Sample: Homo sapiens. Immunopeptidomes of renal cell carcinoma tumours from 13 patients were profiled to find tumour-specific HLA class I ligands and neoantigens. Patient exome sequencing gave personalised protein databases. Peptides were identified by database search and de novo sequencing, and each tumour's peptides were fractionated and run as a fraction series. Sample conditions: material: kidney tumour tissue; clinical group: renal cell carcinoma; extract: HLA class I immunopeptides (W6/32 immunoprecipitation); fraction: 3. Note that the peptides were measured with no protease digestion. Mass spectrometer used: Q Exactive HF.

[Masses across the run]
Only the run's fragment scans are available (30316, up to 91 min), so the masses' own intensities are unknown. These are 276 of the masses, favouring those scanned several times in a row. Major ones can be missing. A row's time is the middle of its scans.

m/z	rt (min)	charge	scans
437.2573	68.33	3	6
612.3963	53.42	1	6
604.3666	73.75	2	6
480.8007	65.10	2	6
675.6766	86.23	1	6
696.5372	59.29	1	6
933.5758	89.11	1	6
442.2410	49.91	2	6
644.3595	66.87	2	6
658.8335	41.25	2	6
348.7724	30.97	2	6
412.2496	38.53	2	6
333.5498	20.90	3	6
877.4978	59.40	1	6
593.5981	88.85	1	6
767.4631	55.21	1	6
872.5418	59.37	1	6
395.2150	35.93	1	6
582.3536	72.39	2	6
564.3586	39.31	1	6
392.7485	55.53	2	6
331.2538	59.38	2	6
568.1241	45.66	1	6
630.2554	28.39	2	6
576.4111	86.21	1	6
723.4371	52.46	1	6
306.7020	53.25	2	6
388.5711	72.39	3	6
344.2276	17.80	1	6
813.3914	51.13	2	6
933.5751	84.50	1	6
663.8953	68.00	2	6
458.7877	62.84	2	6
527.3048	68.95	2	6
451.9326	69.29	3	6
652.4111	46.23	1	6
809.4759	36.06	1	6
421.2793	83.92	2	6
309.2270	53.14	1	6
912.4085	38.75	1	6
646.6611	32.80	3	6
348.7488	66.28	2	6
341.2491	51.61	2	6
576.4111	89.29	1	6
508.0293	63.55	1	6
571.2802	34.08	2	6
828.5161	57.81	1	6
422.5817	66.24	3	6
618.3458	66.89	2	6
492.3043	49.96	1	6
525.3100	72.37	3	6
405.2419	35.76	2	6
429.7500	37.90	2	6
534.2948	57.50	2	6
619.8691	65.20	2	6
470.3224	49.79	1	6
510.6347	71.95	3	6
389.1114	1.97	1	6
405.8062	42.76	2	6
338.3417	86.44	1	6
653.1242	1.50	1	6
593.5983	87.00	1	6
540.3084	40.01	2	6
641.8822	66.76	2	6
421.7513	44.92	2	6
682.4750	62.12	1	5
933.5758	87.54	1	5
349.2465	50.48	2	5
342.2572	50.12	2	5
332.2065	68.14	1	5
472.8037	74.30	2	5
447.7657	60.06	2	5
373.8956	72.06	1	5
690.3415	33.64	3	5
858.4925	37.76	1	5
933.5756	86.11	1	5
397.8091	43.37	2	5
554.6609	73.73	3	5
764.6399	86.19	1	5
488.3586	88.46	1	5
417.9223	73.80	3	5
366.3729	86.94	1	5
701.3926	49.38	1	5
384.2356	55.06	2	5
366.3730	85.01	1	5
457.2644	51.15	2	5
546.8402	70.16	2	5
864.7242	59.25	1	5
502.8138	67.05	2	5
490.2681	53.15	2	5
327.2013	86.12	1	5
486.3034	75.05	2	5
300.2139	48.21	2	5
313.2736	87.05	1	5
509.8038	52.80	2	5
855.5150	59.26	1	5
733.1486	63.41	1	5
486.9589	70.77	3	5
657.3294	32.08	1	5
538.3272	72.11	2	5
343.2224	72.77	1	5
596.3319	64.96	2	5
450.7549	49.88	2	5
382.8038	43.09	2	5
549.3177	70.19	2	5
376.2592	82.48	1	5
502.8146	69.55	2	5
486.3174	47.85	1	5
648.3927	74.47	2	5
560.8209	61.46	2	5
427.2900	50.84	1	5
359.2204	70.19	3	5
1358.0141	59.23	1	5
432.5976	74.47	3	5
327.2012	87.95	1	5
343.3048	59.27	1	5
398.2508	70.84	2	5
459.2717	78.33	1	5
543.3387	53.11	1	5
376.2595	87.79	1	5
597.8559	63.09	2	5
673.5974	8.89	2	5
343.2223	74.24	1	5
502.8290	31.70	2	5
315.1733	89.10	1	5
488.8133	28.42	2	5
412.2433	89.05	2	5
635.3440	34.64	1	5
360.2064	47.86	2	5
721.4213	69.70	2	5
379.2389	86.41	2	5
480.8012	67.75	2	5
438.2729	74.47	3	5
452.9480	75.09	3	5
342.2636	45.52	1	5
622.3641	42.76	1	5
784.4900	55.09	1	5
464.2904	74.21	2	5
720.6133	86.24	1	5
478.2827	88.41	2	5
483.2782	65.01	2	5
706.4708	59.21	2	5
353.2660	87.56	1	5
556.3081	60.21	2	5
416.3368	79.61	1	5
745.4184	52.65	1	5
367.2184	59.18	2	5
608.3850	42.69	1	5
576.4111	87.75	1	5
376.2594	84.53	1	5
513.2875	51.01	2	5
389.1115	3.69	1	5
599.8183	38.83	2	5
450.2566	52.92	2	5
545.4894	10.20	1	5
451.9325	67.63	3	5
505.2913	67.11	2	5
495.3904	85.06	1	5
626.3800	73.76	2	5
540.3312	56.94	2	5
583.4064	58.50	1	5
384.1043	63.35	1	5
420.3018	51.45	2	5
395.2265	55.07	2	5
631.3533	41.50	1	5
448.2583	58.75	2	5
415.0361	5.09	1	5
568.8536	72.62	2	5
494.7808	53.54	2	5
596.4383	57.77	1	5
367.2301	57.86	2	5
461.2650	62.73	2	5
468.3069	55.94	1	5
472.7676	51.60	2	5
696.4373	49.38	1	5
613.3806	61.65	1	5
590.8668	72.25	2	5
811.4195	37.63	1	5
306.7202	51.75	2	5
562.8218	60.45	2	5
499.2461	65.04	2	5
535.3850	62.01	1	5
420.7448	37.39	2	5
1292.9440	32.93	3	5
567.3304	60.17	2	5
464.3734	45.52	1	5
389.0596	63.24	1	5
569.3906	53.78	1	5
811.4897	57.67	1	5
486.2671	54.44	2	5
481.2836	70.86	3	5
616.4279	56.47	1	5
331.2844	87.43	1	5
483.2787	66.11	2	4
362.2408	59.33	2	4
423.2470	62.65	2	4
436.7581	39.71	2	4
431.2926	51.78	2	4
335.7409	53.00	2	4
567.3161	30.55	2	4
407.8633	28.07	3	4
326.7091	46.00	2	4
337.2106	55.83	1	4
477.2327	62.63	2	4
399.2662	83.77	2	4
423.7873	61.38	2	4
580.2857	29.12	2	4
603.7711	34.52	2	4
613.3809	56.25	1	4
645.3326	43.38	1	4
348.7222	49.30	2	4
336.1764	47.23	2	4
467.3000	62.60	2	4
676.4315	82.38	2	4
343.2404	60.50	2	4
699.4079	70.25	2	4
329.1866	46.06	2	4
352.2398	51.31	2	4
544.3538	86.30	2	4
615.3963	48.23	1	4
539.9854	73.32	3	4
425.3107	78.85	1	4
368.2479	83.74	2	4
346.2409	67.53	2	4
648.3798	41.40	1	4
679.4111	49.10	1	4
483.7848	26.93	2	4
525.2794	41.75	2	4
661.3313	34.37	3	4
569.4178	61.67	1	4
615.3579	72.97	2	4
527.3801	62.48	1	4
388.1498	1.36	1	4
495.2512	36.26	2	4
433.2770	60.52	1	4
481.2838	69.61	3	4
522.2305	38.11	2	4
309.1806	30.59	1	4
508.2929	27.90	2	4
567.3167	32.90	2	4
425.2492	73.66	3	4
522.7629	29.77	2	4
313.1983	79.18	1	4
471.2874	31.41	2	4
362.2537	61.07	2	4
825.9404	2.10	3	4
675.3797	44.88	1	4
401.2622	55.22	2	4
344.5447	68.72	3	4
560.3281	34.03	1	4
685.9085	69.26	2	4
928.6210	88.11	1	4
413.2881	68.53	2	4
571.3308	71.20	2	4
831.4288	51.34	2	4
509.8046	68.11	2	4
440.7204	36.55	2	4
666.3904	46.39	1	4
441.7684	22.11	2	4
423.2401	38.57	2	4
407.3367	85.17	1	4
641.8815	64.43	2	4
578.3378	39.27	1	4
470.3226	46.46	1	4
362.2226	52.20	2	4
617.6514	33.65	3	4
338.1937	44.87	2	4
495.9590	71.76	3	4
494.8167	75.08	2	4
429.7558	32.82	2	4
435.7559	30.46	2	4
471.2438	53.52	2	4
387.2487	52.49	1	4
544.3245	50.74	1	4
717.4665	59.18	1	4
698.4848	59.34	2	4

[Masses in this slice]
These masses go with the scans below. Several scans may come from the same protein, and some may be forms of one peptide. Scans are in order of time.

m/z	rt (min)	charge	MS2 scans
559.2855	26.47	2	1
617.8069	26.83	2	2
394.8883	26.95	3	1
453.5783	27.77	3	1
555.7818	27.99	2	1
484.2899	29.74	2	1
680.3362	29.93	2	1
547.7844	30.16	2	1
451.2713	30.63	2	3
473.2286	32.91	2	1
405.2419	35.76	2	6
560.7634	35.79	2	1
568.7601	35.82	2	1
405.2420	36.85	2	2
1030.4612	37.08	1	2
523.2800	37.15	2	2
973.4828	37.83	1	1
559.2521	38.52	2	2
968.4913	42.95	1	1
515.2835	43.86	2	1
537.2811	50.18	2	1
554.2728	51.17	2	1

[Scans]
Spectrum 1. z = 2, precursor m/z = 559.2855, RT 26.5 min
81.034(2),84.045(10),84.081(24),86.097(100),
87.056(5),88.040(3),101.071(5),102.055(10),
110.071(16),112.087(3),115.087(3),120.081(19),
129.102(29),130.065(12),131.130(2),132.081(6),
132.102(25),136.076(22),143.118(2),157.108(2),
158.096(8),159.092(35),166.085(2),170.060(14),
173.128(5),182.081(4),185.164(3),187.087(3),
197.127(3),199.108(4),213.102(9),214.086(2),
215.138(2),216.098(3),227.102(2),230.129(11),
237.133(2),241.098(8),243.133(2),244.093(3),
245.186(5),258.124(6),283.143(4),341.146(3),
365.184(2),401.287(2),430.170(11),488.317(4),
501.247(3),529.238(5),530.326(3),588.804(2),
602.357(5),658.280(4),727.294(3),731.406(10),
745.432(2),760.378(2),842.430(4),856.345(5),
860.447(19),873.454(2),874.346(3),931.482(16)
Putative peptide: WAEENSRLL
How sure: very strong
Competing matches: none
Protein: Glutamate carboxypeptidase 2 (FOLH1, Q04609)
Identified fragments: 84.045 [Imm-E-H2O], 86.097 [Imm-L/I], 87.056 [Imm-N], 102.055 [Imm-E], 112.087 [Imm-R-NH3], 132.102 [y1], 159.092 [Imm-W], 216.098 [EN-CO internal], 230.129 [a2], 244.093 [EN internal], 245.186 [y2], 258.124 [b2], 401.287 [y3], 488.317 [y4], 602.357 [y5], 731.406 [y6], 842.430 [y7-H2O], 860.447 [y7], 931.482 [y8]

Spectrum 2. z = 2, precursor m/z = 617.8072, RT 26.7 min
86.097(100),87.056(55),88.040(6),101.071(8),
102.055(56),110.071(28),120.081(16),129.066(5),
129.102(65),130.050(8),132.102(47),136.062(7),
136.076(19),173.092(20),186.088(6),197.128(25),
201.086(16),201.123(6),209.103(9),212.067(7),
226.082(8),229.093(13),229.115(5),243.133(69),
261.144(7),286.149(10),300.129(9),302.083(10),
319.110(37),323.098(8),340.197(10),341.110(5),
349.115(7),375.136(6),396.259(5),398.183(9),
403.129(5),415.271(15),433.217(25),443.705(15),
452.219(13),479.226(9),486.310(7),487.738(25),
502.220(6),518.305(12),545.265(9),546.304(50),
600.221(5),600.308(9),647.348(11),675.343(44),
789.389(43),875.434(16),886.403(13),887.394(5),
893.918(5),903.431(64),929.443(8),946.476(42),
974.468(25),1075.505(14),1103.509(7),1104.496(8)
Putative peptide: REFLENNAEL
How sure: very strong
Competing matches: none
Protein: Phosphoenolpyruvate carboxykinase, cytosolic [GTP] (PCK1, P35558)
Identified fragments: 86.097 [Imm-L/I], 87.056 [Imm-N], 102.055 [Imm-E], 120.081 [Imm-F], 132.102 [y1], 173.092 [AE-CO internal], 186.088 [NA internal], 201.086 [AE internal], 229.093 [NN internal], 243.133 [y2-H2O], 261.144 [y2], 286.149 [b2], 300.129 [NNA internal], 433.217 [b3], 443.705 [b7-NH3(2+)], 452.219 [b7(2+)], 479.226 [b8-NH3(2+)], 487.738 [b8(2+)], 518.305 [a4], 546.304 [b4], 647.348 [a5], 675.343 [b5], 789.389 [b6], 875.434 [a7], 886.403 [b7-NH3], 903.431 [b7], 946.476 [a8], 974.468 [b8], 1103.509 [b9]

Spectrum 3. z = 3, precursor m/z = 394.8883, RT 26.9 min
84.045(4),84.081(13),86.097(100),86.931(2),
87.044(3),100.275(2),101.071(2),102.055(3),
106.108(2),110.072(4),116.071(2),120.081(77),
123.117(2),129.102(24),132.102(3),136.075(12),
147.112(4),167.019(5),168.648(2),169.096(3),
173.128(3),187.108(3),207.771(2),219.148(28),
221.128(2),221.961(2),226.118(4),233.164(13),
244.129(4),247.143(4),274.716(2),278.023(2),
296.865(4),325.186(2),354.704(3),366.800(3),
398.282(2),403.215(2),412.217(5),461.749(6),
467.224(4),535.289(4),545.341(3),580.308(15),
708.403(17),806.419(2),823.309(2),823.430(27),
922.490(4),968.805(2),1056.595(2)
Putative peptide: LFVDKIREY
How sure: very strong
Competing matches: none
Protein: ATP synthase peripheral stalk subunit F6, mitochondrial (ATP5PF, P18859)
Identified fragments: 84.045 [Imm-E-H2O], 84.081 [Imm-K-NH3], 86.097 [Imm-L/I], 102.055 [Imm-E], 120.081 [Imm-F], 136.075 [Imm-Y], 219.148 [FV-CO internal], 233.164 [a2], 244.129 [DK internal], 247.143 [FV internal], 354.704 [y5(2+)], 403.215 [y6-H2O(2+)], 412.217 [y6(2+)], 461.749 [y7(2+)], 467.224 [y3], 535.289 [y8(2+)], 580.308 [y4], 708.403 [y5], 823.430 [y6], 922.490 [y7]

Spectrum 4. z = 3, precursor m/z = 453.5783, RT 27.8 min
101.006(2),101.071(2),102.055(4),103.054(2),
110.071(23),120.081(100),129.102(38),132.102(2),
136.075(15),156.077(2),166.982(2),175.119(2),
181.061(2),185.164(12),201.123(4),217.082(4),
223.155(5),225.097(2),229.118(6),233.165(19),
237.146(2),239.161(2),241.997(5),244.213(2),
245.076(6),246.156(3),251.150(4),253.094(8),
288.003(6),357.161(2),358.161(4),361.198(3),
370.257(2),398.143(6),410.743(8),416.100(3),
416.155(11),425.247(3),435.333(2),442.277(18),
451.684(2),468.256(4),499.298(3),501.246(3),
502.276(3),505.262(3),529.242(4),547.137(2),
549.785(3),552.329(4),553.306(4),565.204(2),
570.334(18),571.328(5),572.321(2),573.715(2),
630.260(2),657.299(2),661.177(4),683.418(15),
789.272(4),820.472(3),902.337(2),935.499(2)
Putative peptide: FLYDHIQPVRA
How sure: very strong
Competing matches: none
Protein: Transformation/transcription domain-associated protein (TRRAP, Q9Y4A5)
Identified fragments: 101.071 [Imm-Q], 110.071 [Imm-H], 120.081 [Imm-F], 136.075 [Imm-Y], 223.155 [HI-CO internal], 225.097 [DH-CO internal], 233.165 [a2], 246.156 [y2], 251.150 [HI internal], 253.094 [DH internal], 410.743 [y7(2+)], 416.155 [YDH internal], 425.247 [y4-NH3], 442.277 [y4], 468.256 [y8(2+)], 529.242 [LYDH internal], 549.785 [y9(2+)], 553.306 [y5-NH3], 570.334 [y5], 683.418 [y6], 820.472 [y7], 935.499 [y8]

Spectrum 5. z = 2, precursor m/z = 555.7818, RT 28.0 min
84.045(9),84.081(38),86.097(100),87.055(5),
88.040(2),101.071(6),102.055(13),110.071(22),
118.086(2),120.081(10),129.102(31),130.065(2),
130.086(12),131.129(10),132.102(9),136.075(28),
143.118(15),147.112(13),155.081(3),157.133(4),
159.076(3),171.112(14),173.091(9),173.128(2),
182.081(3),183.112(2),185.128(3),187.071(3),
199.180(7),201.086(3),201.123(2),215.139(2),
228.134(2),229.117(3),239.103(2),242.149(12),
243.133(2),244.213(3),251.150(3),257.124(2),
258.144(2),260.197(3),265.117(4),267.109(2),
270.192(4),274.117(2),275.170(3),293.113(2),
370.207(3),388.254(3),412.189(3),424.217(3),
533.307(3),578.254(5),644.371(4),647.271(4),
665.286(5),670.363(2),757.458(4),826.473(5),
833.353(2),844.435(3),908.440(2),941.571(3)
Putative peptide: (-17.03)-QSLEHSWIK
How sure: very strong
Competing matches: none
Protein: Death-associated protein kinase 3 (DAPK3, O43293)
Identified fragments: 84.045 [a1], 84.081 [Imm-K-NH3], 86.097 [Imm-L/I], 101.071 [Imm-Q], 102.055 [Imm-E], 110.071 [Imm-H], 129.102 [y1-H2O], 130.086 [y1-NH3], 147.112 [y1], 260.197 [y2], 533.307 [y4], 578.254 [b5], 647.271 [b6-H2O], 665.286 [b6], 670.363 [y5], 833.353 [b7-H2O]

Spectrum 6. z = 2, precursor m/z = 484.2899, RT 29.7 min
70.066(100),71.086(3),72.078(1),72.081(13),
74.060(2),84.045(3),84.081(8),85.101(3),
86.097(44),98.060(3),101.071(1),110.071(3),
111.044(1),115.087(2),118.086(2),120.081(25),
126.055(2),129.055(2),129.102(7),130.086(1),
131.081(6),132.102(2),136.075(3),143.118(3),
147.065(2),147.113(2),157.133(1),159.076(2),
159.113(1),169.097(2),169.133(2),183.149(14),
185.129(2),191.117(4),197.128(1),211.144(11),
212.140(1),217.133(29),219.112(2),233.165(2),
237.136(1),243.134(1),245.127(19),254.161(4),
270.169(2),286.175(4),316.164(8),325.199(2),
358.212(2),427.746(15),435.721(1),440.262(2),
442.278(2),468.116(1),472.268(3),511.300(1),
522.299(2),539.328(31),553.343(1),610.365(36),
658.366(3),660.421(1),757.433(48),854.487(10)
Putative peptide: LPFAPRPAV
How sure: very strong
Competing matches: none
Protein: 182 kDa tankyrase-1-binding protein (TNKS1BP1, Q9C0C2)
Identified fragments: 70.066 [Imm-P], 72.081 [Imm-V], 86.097 [Imm-L/I], 118.086 [y1], 120.081 [Imm-F], 169.097 [AP internal], 183.149 [a2], 191.117 [FA-CO internal], 211.144 [b2], 217.133 [PF-CO internal], 219.112 [FA internal], 245.127 [PF internal], 254.161 [PR internal], 270.169 [y5(2+)], 286.175 [y3], 316.164 [PFA internal], 325.199 [APR internal], 358.212 [b3], 427.746 [y8(2+)], 442.278 [y4], 472.268 [FAPR internal], 522.299 [y5-NH3], 539.328 [y5], 610.365 [y6], 757.433 [y7], 854.487 [y8]

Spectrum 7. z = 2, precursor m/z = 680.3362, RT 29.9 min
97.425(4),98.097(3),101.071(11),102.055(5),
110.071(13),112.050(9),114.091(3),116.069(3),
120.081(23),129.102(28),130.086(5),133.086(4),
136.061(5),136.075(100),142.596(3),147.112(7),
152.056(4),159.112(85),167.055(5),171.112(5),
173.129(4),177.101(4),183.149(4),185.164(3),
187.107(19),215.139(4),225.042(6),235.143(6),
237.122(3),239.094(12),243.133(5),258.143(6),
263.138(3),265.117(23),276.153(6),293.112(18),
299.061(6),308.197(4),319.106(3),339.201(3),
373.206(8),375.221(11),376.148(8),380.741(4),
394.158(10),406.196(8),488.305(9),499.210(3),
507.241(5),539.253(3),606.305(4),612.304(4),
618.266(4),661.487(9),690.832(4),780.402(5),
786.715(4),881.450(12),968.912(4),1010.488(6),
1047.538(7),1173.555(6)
Putative peptide: SVYETYELVEK
How sure: very strong
Competing matches: none
Protein: Glutamate carboxypeptidase 2 (FOLH1, Q04609) (or a close relative)
Identified fragments: 102.055 [Imm-E], 129.102 [y1-H2O], 130.086 [y1-NH3], 136.075 [Imm-Y], 147.112 [y1], 159.112 [a2], 187.107 [b2], 215.139 [EL-CO internal], 235.143 [VY-CO internal], 237.122 [TY-CO internal], 243.133 [EL internal], 258.143 [y2-H2O], 263.138 [VY internal], 265.117 [TY internal], 276.153 [y2], 293.112 [YE internal], 375.221 [y3], 376.148 [YET-H2O internal], 394.158 [YET internal], 406.196 [YEL internal], 488.305 [y4], 507.241 [TYEL internal], 780.402 [y6], 881.450 [y7], 1010.488 [y8], 1173.555 [y9]

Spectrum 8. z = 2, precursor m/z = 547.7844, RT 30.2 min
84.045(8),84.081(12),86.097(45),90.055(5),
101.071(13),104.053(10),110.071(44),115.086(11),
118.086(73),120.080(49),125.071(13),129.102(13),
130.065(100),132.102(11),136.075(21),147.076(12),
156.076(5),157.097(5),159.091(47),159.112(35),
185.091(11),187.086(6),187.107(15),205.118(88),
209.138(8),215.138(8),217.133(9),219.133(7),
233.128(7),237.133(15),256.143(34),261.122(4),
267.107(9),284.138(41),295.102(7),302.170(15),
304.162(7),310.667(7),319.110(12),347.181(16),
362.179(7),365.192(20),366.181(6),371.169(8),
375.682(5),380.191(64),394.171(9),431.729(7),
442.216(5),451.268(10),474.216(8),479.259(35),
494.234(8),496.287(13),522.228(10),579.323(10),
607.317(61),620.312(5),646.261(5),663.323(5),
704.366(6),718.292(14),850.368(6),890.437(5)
Putative peptide: LEHVQPWSV
How sure: very strong
Competing matches: none
Protein: ATP-dependent 6-phosphofructokinase, platelet type (PFKP, Q01813)
Identified fragments: 84.045 [Imm-E-H2O], 86.097 [Imm-L/I], 101.071 [Imm-Q], 110.071 [Imm-H], 118.086 [y1], 159.091 [Imm-W], 187.107 [y2-H2O], 205.118 [y2], 209.138 [HV-CO internal], 215.138 [a2], 237.133 [HV internal], 256.143 [PW-CO internal], 267.107 [EH internal], 284.138 [PW internal], 304.162 [b5(2+)], 362.179 [b3-H2O], 365.192 [HVQ internal], 371.169 [PWS internal], 380.191 [b3], 451.268 [a4], 479.259 [b4], 494.234 [EHVQ internal], 579.323 [a5], 607.317 [b5], 704.366 [b6]

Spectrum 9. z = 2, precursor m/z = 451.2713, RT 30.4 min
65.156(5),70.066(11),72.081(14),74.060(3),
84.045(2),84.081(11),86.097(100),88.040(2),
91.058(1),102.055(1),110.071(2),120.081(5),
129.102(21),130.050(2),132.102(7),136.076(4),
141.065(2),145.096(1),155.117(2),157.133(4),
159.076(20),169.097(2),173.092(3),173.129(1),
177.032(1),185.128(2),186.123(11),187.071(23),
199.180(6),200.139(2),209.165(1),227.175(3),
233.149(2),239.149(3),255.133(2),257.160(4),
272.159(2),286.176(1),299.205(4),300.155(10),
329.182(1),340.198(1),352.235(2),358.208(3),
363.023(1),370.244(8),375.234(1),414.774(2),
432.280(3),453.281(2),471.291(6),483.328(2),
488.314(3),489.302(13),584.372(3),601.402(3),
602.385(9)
Putative peptide: DALLGKATI
How sure: very strong
Competing matches: none
Protein: NEDD4-like E3 ubiquitin-protein ligase WWP1 (WWP1, Q9H0M0)
Identified fragments: 74.060 [Imm-T], 84.081 [Imm-K-NH3], 86.097 [Imm-L/I], 88.040 [a1], 132.102 [y1], 145.096 [AT-CO internal], 157.133 [AL-CO internal], 159.076 [a2], 173.092 [AT internal], 185.128 [AL internal], 186.123 [GK internal], 187.071 [b2], 199.180 [LL-CO internal], 200.139 [KA internal], 227.175 [LL internal], 233.149 [y2], 257.160 [GKA internal], 272.159 [a3], 286.176 [y3-H2O], 299.205 [LGK internal], 300.155 [b3], 358.208 [GKAT internal], 370.244 [LGKA internal], 432.280 [y4], 471.291 [y5-H2O], 489.302 [y5], 584.372 [y6-H2O], 602.385 [y6]

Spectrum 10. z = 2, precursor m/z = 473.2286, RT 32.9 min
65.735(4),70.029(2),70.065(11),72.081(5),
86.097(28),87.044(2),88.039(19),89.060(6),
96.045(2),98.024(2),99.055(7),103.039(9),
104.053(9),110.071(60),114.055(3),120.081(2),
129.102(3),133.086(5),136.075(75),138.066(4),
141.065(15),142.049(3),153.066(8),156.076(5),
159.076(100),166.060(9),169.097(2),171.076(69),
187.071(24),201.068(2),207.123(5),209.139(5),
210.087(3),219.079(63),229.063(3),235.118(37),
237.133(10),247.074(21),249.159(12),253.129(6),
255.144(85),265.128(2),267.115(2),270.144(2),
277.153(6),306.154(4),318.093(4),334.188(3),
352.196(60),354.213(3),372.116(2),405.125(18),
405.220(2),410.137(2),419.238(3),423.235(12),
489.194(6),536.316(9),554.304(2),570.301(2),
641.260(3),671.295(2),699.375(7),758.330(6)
Putative peptide: DMYLAPHV
How sure: very strong
Competing matches: none
Protein: COP9 signalosome complex subunit 1 (GPS1, Q13098)
Identified fragments: 70.065 [Imm-P], 72.081 [Imm-V], 86.097 [Imm-L/I], 88.039 [a1], 104.053 [Imm-M], 110.071 [Imm-H], 136.075 [Imm-Y], 169.097 [AP internal], 207.123 [PH-CO internal], 219.079 [a2], 229.063 [b2-H2O], 235.118 [PH internal], 237.133 [y2-H2O], 247.074 [b2], 249.159 [YL-CO internal], 255.144 [y2], 277.153 [YL internal], 306.154 [APH internal], 334.188 [y3-H2O], 352.196 [y3], 405.220 [y4-H2O], 410.137 [b3], 419.238 [LAPH internal], 423.235 [y4], 536.316 [y5], 699.375 [y6]

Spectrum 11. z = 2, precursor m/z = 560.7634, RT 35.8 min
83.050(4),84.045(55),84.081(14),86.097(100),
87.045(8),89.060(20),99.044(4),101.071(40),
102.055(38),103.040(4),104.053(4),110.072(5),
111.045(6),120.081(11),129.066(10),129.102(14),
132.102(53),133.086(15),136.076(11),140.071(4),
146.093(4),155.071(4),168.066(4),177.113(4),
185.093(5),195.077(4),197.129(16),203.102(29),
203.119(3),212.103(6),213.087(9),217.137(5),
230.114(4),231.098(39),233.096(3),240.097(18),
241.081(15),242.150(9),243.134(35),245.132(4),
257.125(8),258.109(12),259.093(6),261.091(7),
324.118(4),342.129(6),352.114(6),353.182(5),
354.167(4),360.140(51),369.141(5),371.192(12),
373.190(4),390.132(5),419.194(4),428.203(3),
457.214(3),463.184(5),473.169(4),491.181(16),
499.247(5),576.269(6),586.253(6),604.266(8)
Putative peptide: TEEMLQQEL
How sure: very strong
Competing matches: none
Protein: Liprin-beta-1 (PPFIBP1, Q86W92)
Identified fragments: 84.045 [Imm-E-H2O], 86.097 [Imm-L/I], 101.071 [Imm-Q], 102.055 [Imm-E], 104.053 [Imm-M], 132.102 [y1], 203.102 [a2], 213.087 [b2-H2O], 217.137 [ML-CO internal], 230.114 [QE-CO internal], 231.098 [b2], 233.096 [EM-CO internal], 240.097 [QE-H2O internal], 241.081 [EE-H2O internal], 242.150 [LQ internal], 243.134 [y2-H2O], 245.132 [ML internal], 257.125 [QQ internal], 258.109 [QE internal], 259.093 [EE internal], 261.091 [EM internal], 342.129 [b3-H2O], 360.140 [b3], 371.192 [y3-H2O], 373.190 [MLQ internal], 390.132 [EEM internal], 463.184 [a4], 473.169 [b4-H2O], 491.181 [b4], 499.247 [y4-H2O], 576.269 [a5], 586.253 [b5-H2O], 604.266 [b5]

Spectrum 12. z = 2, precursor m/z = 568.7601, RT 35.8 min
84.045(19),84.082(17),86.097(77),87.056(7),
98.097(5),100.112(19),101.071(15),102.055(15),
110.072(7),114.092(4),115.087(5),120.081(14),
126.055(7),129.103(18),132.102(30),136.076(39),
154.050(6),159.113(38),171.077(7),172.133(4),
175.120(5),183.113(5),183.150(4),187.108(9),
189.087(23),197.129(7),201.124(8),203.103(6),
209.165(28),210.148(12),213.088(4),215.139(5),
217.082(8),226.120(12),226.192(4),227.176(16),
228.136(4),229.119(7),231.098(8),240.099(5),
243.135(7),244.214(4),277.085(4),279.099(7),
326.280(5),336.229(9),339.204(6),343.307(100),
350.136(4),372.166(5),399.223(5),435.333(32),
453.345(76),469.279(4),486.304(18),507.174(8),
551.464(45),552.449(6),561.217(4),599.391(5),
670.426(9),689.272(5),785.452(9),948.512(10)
Compared with scan 11, the neutral mass is about 15.99 Da heavier. Shared peaks include that scan's b2 and y1. Moved by the same mass: that scan's b4 to 507.174.
Putative peptide: TEEM(+15.99)LQQEL
How sure: strong
Competing matches: none
Protein: Liprin-beta-1 (PPFIBP1, Q86W92)
Identified fragments: 84.045 [Imm-E-H2O], 86.097 [Imm-L/I], 101.071 [Imm-Q], 102.055 [Imm-E], 114.092 [y1-H2O], 132.102 [y1], 203.103 [a2], 213.088 [b2-H2O], 231.098 [b2], 243.135 [y2-H2O], 507.174 [b4]

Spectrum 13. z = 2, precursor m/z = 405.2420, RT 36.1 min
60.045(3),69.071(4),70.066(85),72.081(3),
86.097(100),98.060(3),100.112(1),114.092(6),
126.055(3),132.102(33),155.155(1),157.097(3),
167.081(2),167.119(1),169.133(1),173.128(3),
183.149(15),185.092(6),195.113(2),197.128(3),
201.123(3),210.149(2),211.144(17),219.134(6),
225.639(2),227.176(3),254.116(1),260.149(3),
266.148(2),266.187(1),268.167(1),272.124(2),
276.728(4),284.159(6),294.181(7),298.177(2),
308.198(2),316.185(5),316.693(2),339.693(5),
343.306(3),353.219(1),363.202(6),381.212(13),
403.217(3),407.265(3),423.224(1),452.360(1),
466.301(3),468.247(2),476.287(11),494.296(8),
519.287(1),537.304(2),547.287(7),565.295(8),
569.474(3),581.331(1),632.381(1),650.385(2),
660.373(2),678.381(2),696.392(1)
Putative peptide: IPPVSPSI
How sure: very strong
Competing matches: none
Protein: Arrestin domain-containing protein 3 (ARRDC3, Q96B67)
Identified fragments: 60.045 [Imm-S], 70.066 [Imm-P], 72.081 [Imm-V], 86.097 [Imm-L/I], 114.092 [y1-H2O], 132.102 [y1], 157.097 [SP-CO internal], 167.081 [SP-H2O internal], 167.119 [PP-CO internal], 169.133 [PV-CO internal], 183.149 [a2], 185.092 [SP internal], 195.113 [PP internal], 197.128 [PV internal], 201.123 [y2-H2O], 211.144 [b2], 219.134 [y2], 266.148 [PVS-H2O internal], 272.124 [SPS internal], 284.159 [PVS internal], 294.181 [PPV internal], 298.177 [y3-H2O], 308.198 [b3], 316.185 [y3], 381.212 [PPVS internal], 403.217 [y4], 407.265 [b4], 466.301 [a5], 468.247 [PVSPS internal], 476.287 [b5-H2O], 494.296 [b5], 565.295 [PPVSPS internal], 581.331 [y6-H2O], 650.385 [a7], 660.373 [b7-H2O], 678.381 [b7], 696.392 [y7]

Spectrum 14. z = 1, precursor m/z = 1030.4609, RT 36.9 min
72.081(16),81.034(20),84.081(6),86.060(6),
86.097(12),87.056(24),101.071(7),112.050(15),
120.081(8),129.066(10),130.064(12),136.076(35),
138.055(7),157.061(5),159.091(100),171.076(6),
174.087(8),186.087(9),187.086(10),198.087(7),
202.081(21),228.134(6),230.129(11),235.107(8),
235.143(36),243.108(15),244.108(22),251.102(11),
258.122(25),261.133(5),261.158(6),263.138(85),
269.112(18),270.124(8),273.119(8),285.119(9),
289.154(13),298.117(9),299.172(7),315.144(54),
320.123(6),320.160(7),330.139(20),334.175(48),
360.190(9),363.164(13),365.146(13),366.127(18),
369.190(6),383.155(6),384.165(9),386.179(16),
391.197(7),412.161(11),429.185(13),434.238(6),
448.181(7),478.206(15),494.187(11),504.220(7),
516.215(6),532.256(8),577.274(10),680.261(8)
Putative peptide: VYAWGANSY
How sure: very strong
Competing matches: none
Protein: RCC1 and BTB domain-containing protein 2 (RCBTB2, O95199)
Identified fragments: 72.081 [Imm-V], 87.056 [Imm-N], 136.076 [Imm-Y], 159.091 [Imm-W], 235.143 [a2], 243.108 [GAN internal], 251.102 [y2-H2O], 263.138 [b2], 269.112 [y2], 273.119 [ANS internal], 315.144 [AWG internal], 330.139 [GANS internal], 334.175 [b3], 365.146 [y3-H2O], 383.155 [y3], 386.179 [AWGA internal], 429.185 [WGAN internal], 478.206 [YAWG internal], 494.187 [y5-NH3], 577.274 [b5], 680.261 [y6-NH3]

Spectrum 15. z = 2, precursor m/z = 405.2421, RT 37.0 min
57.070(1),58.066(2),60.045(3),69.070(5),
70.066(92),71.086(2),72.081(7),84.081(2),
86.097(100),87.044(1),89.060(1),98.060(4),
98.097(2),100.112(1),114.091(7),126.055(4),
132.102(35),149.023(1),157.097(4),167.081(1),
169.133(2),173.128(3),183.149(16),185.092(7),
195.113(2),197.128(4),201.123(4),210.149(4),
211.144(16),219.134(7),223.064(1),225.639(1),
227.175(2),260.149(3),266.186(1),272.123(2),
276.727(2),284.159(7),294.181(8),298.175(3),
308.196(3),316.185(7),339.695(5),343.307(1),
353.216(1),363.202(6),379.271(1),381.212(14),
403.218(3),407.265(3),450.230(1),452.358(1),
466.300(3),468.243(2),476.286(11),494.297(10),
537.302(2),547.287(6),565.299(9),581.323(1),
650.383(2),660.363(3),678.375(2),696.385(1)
Same precursor as scan 13. Shared peaks include scan 13's b4, b5, b7, y1, y2, y3, y4 and y7.
Putative peptide: IPPVSPSI
How sure: strong
Competing matches: none
Protein: Arrestin domain-containing protein 3 (ARRDC3, Q96B67)
Identified fragments: 60.045 [Imm-S], 70.066 [Imm-P], 72.081 [Imm-V], 86.097 [Imm-L/I], 114.091 [y1-H2O], 132.102 [y1], 157.097 [SP-CO internal], 167.081 [SP-H2O internal], 169.133 [PV-CO internal], 183.149 [a2], 185.092 [SP internal], 195.113 [PP internal], 197.128 [PV internal], 201.123 [y2-H2O], 211.144 [b2], 219.134 [y2], 272.123 [SPS internal], 284.159 [PVS internal], 294.181 [PPV internal], 298.175 [y3-H2O], 308.196 [b3], 316.185 [y3], 379.271 [a4], 381.212 [PPVS internal], 403.218 [y4], 407.265 [b4], 466.300 [a5], 468.243 [PVSPS internal], 476.286 [b5-H2O], 494.297 [b5], 565.299 [PPVSPS internal], 581.323 [y6-H2O], 650.383 [a7], 678.375 [b7], 696.385 [y7]

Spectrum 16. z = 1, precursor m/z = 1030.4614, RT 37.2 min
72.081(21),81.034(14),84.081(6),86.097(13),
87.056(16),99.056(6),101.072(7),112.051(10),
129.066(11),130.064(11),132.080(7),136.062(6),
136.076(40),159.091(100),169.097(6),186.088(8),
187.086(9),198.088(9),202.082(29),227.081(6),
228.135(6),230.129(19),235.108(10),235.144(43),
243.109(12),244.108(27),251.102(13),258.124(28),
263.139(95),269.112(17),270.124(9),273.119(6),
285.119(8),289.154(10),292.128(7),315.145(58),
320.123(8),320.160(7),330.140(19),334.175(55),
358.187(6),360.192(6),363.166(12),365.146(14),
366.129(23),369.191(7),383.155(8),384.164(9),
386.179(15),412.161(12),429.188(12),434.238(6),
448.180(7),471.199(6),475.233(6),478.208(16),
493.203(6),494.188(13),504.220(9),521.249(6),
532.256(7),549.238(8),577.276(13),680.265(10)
Same precursor as scan 14 and at about the same time. Shared peaks include that scan's b2, b3, b5, y2 and y3.
Putative peptide: VYAWGANSY
How sure: very strong
Competing matches: none
Protein: RCC1 and BTB domain-containing protein 2 (RCBTB2, O95199)
Identified fragments: 72.081 [Imm-V], 87.056 [Imm-N], 101.072 [GA-CO internal], 129.066 [GA internal], 136.076 [Imm-Y], 159.091 [Imm-W], 186.088 [AN internal], 202.082 [NS internal], 230.129 [AW-CO internal], 235.108 [YA internal], 235.144 [a2], 243.109 [GAN internal], 244.108 [WG internal], 251.102 [y2-H2O], 258.124 [AW internal], 263.139 [b2], 269.112 [y2], 273.119 [ANS internal], 315.145 [AWG internal], 330.140 [GANS internal], 334.175 [b3], 365.146 [y3-H2O], 383.155 [y3], 386.179 [AWGA internal], 429.188 [WGAN internal], 478.208 [YAWG internal], 493.203 [y5-H2O], 494.188 [y5-NH3], 577.276 [b5], 680.265 [y6-NH3]

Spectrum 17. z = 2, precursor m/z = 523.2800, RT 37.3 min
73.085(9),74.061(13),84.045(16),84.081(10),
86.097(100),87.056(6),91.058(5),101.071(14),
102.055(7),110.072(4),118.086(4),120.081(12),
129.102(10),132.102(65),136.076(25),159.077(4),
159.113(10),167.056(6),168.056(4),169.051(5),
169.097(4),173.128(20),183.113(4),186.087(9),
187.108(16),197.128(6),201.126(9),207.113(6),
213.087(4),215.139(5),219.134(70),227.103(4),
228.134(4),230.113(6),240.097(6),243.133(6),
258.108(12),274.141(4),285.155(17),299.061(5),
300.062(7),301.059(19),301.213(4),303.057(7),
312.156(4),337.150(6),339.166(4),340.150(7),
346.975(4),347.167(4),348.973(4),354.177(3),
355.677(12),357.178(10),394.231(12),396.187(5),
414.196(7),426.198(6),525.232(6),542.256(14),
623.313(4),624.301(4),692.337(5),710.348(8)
Putative peptide: QEVGQVSVSL
How sure: very strong
Competing matches: none
Protein: Integrin alpha-V (ITGAV, P06756)
Identified fragments: 84.045 [Imm-E-H2O], 86.097 [Imm-L/I], 101.071 [a1], 102.055 [Imm-E], 132.102 [y1], 159.113 [VS-CO internal], 169.097 [VS-H2O internal], 186.087 [GQ internal], 187.108 [VS internal], 201.126 [y2-H2O], 219.134 [y2], 228.134 [QV internal], 230.113 [a2], 240.097 [b2-H2O], 258.108 [b2], 274.141 [SVS internal], 285.155 [VGQ internal], 339.166 [b3-H2O], 340.150 [b3-NH3], 357.178 [b3], 396.187 [b4-H2O], 414.196 [b4], 525.232 [b5-NH3], 542.256 [b5], 623.313 [b6-H2O], 624.301 [b6-NH3], 710.348 [b7-H2O]

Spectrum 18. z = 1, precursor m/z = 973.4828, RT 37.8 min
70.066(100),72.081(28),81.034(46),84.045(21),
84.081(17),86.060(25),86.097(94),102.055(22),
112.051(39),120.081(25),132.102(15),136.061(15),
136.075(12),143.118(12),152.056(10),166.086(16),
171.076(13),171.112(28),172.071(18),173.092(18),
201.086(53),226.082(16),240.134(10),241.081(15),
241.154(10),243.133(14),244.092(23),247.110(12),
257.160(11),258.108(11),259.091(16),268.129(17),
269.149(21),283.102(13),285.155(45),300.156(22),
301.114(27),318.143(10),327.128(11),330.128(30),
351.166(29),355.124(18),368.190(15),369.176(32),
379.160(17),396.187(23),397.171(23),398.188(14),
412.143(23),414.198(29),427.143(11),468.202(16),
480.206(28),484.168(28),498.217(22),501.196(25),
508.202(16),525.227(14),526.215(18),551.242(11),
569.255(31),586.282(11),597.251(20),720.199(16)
Putative peptide: AEENGLEVL
How sure: very strong
Competing matches: none
Protein: Charged multivesicular body protein 1a (CHMP1A, Q9HD42)
Identified fragments: 72.081 [Imm-V], 84.045 [Imm-E-H2O], 86.097 [Imm-L/I], 102.055 [Imm-E], 132.102 [y1], 173.092 [a2], 201.086 [b2], 283.102 [ENG-H2O internal], 285.155 [NGL internal], 300.156 [GLE internal], 301.114 [ENG internal], 330.128 [b3], 414.198 [ENGL internal], 427.143 [b4-NH3], 484.168 [b5-NH3], 501.196 [b5], 597.251 [b6-NH3]

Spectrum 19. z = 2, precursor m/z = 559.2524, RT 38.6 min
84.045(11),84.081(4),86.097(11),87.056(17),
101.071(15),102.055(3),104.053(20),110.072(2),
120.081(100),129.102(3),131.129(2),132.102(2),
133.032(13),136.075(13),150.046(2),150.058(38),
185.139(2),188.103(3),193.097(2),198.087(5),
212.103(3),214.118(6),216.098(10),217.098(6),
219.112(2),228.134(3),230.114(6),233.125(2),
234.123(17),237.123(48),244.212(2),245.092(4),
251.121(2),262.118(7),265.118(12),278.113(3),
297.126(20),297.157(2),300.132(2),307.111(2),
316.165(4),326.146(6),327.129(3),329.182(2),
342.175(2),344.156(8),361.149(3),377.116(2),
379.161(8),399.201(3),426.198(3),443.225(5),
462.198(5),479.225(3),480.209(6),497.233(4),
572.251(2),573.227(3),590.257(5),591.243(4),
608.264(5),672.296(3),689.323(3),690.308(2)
Putative peptide: TYNTQVNFM
How sure: very strong
Competing matches: none
Protein: Pre-mRNA-splicing factor SYF1 (XAB2, Q9HCS7)
Identified fragments: 84.045 [Imm-Q-NH3], 87.056 [Imm-N], 101.071 [Imm-Q], 104.053 [Imm-M], 120.081 [Imm-F], 136.075 [Imm-Y], 150.058 [y1], 188.103 [NT-CO internal], 198.087 [NT-H2O internal], 212.103 [TQ-H2O internal], 214.118 [VN internal], 216.098 [NT internal], 228.134 [QV internal], 230.114 [TQ internal], 234.123 [NF-CO internal], 237.123 [a2], 262.118 [NF internal], 265.118 [b2], 278.113 [YN internal], 297.126 [y2], 326.146 [NTQ-H2O internal], 329.182 [TQV internal], 342.175 [QVN internal], 344.156 [NTQ internal], 361.149 [b3-H2O], 379.161 [b3], 443.225 [NTQV internal], 462.198 [b4-H2O], 480.209 [b4], 590.257 [b5-H2O], 591.243 [b5-NH3], 608.264 [b5], 689.323 [b6-H2O], 690.308 [b6-NH3]

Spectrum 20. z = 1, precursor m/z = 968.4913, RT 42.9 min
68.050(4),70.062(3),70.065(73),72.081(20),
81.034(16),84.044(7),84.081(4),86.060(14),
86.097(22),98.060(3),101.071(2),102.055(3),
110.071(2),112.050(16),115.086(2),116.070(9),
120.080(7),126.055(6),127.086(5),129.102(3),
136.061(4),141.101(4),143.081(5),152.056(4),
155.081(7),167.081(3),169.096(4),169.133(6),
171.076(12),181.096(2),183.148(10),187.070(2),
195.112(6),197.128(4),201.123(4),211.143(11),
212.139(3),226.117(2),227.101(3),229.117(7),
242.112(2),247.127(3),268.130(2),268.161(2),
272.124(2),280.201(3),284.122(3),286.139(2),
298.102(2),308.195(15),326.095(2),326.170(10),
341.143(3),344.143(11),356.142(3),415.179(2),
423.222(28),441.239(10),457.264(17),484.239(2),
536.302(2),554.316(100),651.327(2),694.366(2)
Putative peptide: VEDAPPIDL
How sure: very strong
Competing matches: none
Protein: DNA-directed RNA polymerase II subunit RPB2 (POLR2B, P30876)
Identified fragments: 70.065 [Imm-P], 72.081 [Imm-V], 84.044 [Imm-E-H2O], 86.097 [Imm-L/I], 102.055 [Imm-E], 141.101 [AP-CO internal], 169.096 [AP internal], 183.148 [PI-CO internal], 187.070 [DA internal], 195.112 [PP internal], 201.123 [a2], 211.143 [PI internal], 229.117 [b2], 247.127 [y2], 284.122 [DAP internal], 308.195 [PPI internal], 326.170 [PID internal], 344.143 [b3], 415.179 [b4], 423.222 [PPID internal], 457.264 [y4], 536.302 [y5-H2O], 554.316 [y5]

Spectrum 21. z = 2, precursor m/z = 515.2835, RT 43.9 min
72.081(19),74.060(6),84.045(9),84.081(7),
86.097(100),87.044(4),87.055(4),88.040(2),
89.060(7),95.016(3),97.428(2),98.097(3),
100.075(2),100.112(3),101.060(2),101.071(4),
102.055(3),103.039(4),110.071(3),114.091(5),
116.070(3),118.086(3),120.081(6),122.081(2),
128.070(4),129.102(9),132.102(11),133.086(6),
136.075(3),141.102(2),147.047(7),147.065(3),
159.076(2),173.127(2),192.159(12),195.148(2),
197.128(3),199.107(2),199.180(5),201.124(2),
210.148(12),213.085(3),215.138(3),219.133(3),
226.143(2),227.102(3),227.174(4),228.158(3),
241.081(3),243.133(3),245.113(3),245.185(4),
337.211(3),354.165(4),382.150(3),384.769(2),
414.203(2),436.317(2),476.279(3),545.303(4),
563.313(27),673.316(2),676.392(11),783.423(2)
Putative peptide: (-17.03)-QELLSRTSL
How sure: very strong
Competing matches: none
Protein: Liprin-beta-1 (PPFIBP1, Q86W92) (or a close relative)
Identified fragments: 74.060 [Imm-T], 84.045 [a1], 86.097 [Imm-L/I], 101.071 [Imm-Q], 102.055 [Imm-E], 114.091 [y1-H2O], 132.102 [y1], 199.180 [LL-CO internal], 201.124 [y2-H2O], 213.085 [a2], 215.138 [EL-CO internal], 219.133 [y2], 227.174 [LL internal], 241.081 [b2], 243.133 [EL internal], 354.165 [b3], 476.279 [y4], 545.303 [y5-H2O], 563.313 [y5], 676.392 [y6]

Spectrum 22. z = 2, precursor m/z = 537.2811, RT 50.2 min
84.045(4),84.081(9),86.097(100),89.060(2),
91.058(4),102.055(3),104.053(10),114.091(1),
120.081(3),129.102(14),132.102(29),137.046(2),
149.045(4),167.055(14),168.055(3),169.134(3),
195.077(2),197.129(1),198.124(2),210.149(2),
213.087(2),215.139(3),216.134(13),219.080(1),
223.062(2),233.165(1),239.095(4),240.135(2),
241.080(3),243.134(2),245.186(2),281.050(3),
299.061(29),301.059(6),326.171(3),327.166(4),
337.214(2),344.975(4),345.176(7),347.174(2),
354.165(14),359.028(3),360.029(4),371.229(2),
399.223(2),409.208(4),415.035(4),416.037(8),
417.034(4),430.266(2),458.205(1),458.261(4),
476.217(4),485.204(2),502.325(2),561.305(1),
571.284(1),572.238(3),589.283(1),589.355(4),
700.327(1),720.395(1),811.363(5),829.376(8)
Putative peptide: (-17.03)-QELMSKEIL
How sure: very strong
Competing matches: none
Protein: Protein Hook homolog 1 (HOOK1, Q9UJC3)
Identified fragments: 84.045 [a1], 84.081 [Imm-K-NH3], 86.097 [Imm-L/I], 102.055 [Imm-E], 104.053 [Imm-M], 114.091 [y1-H2O], 132.102 [y1], 198.124 [SK-H2O internal], 213.087 [a2], 215.139 [EL-CO internal], 216.134 [SK internal], 219.080 [MS internal], 241.080 [b2], 243.134 [EL internal], 245.186 [y2], 326.171 [a3], 327.166 [SKE-H2O internal], 345.176 [SKE internal], 347.174 [MSK internal], 354.165 [b3], 371.229 [KEI internal], 458.261 [SKEI internal], 476.217 [MSKE internal], 485.204 [b4], 502.325 [y4], 572.238 [b5], 589.355 [y5], 700.327 [b6], 720.395 [y6], 811.363 [b7-H2O], 829.376 [b7]

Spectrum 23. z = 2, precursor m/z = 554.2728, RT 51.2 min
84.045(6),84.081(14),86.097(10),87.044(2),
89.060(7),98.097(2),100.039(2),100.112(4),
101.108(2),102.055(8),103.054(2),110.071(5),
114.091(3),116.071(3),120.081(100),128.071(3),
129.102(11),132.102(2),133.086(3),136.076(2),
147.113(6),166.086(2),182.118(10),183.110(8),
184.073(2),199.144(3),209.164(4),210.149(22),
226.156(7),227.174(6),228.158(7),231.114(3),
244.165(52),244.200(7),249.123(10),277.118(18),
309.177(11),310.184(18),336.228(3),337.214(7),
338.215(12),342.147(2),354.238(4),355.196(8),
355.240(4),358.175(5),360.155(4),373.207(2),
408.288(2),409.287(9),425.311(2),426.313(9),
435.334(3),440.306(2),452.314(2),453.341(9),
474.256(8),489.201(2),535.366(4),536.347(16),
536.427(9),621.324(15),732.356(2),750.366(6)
Putative peptide: (-17.03)-QVFEFTEPK
How sure: very strong
Competing matches: none
Protein: Rho guanine nucleotide exchange factor 9 (ARHGEF9, O43307)
Identified fragments: 84.045 [a1], 84.081 [Imm-K-NH3], 101.108 [Imm-K], 102.055 [Imm-E], 120.081 [Imm-F], 129.102 [y1-H2O], 147.113 [y1], 183.110 [a2], 226.156 [y2-H2O], 231.114 [FT-H2O internal], 244.165 [y2], 249.123 [FT internal], 277.118 [FE internal], 355.196 [y3-H2O], 358.175 [b3], 373.207 [y3], 474.256 [y4], 621.324 [y5], 732.356 [y6-H2O], 750.366 [y6]

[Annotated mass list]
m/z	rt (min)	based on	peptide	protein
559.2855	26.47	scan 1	WAEENSRLL	FOLH1
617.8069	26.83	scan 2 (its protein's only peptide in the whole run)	REFLENNAEL	PCK1 (rests on one peptide)
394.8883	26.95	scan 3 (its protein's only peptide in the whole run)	LFVDKIREY	ATP5PF (rests on one peptide)
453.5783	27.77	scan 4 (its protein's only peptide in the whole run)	FLYDHIQPVRA	TRRAP (rests on one peptide)
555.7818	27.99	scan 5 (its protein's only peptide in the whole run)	(-17.03)-QSLEHSWIK	DAPK3 (rests on one peptide)
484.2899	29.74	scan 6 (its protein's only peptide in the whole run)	LPFAPRPAV	TNKS1BP1 (rests on one peptide)
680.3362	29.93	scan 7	SVYETYELVEK	FOLH1 (or a close relative)
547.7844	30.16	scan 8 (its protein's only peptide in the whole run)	LEHVQPWSV	PFKP (rests on one peptide)
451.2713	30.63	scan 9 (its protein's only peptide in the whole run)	DALLGKATI	WWP1 (rests on one peptide)
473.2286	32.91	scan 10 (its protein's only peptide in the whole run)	DMYLAPHV	GPS1 (rests on one peptide)
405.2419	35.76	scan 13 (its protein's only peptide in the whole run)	IPPVSPSI	ARRDC3 (rests on one peptide)
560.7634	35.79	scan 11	TEEMLQQEL	PPFIBP1
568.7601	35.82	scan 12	TEEM(+15.99)LQQEL	PPFIBP1
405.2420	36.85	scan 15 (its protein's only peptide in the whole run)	IPPVSPSI	ARRDC3 (rests on one peptide)
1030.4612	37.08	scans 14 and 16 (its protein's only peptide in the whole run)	VYAWGANSY	RCBTB2 (rests on one peptide)
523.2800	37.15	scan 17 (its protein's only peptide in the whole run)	QEVGQVSVSL	ITGAV (rests on one peptide)
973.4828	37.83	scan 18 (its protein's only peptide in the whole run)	AEENGLEVL	CHMP1A (rests on one peptide)
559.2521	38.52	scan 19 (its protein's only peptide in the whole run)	TYNTQVNFM	XAB2 (rests on one peptide)
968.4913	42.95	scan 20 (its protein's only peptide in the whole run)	VEDAPPIDL	POLR2B (rests on one peptide)
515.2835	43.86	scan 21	(-17.03)-QELLSRTSL	PPFIBP1 (or a close relative)
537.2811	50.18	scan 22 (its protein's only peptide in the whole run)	(-17.03)-QELMSKEIL	HOOK1 (rests on one peptide)
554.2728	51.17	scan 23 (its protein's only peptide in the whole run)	(-17.03)-QVFEFTEPK	ARHGEF9 (rests on one peptide)

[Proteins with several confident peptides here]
- Scans 1 and 7: 2 peptides of Glutamate carboxypeptidase 2 (FOLH1, Q04609). These scans cover residues 434-442 and 554-564 of its 750 residues. 1 of the peptides could also come from a close relative.
- Scans 11, 12 and 21: 2 peptides of Liprin-beta-1 (PPFIBP1, Q86W92). These scans cover residues 151-165 of its 1011 residues. 1 of the peptides could also come from a close relative.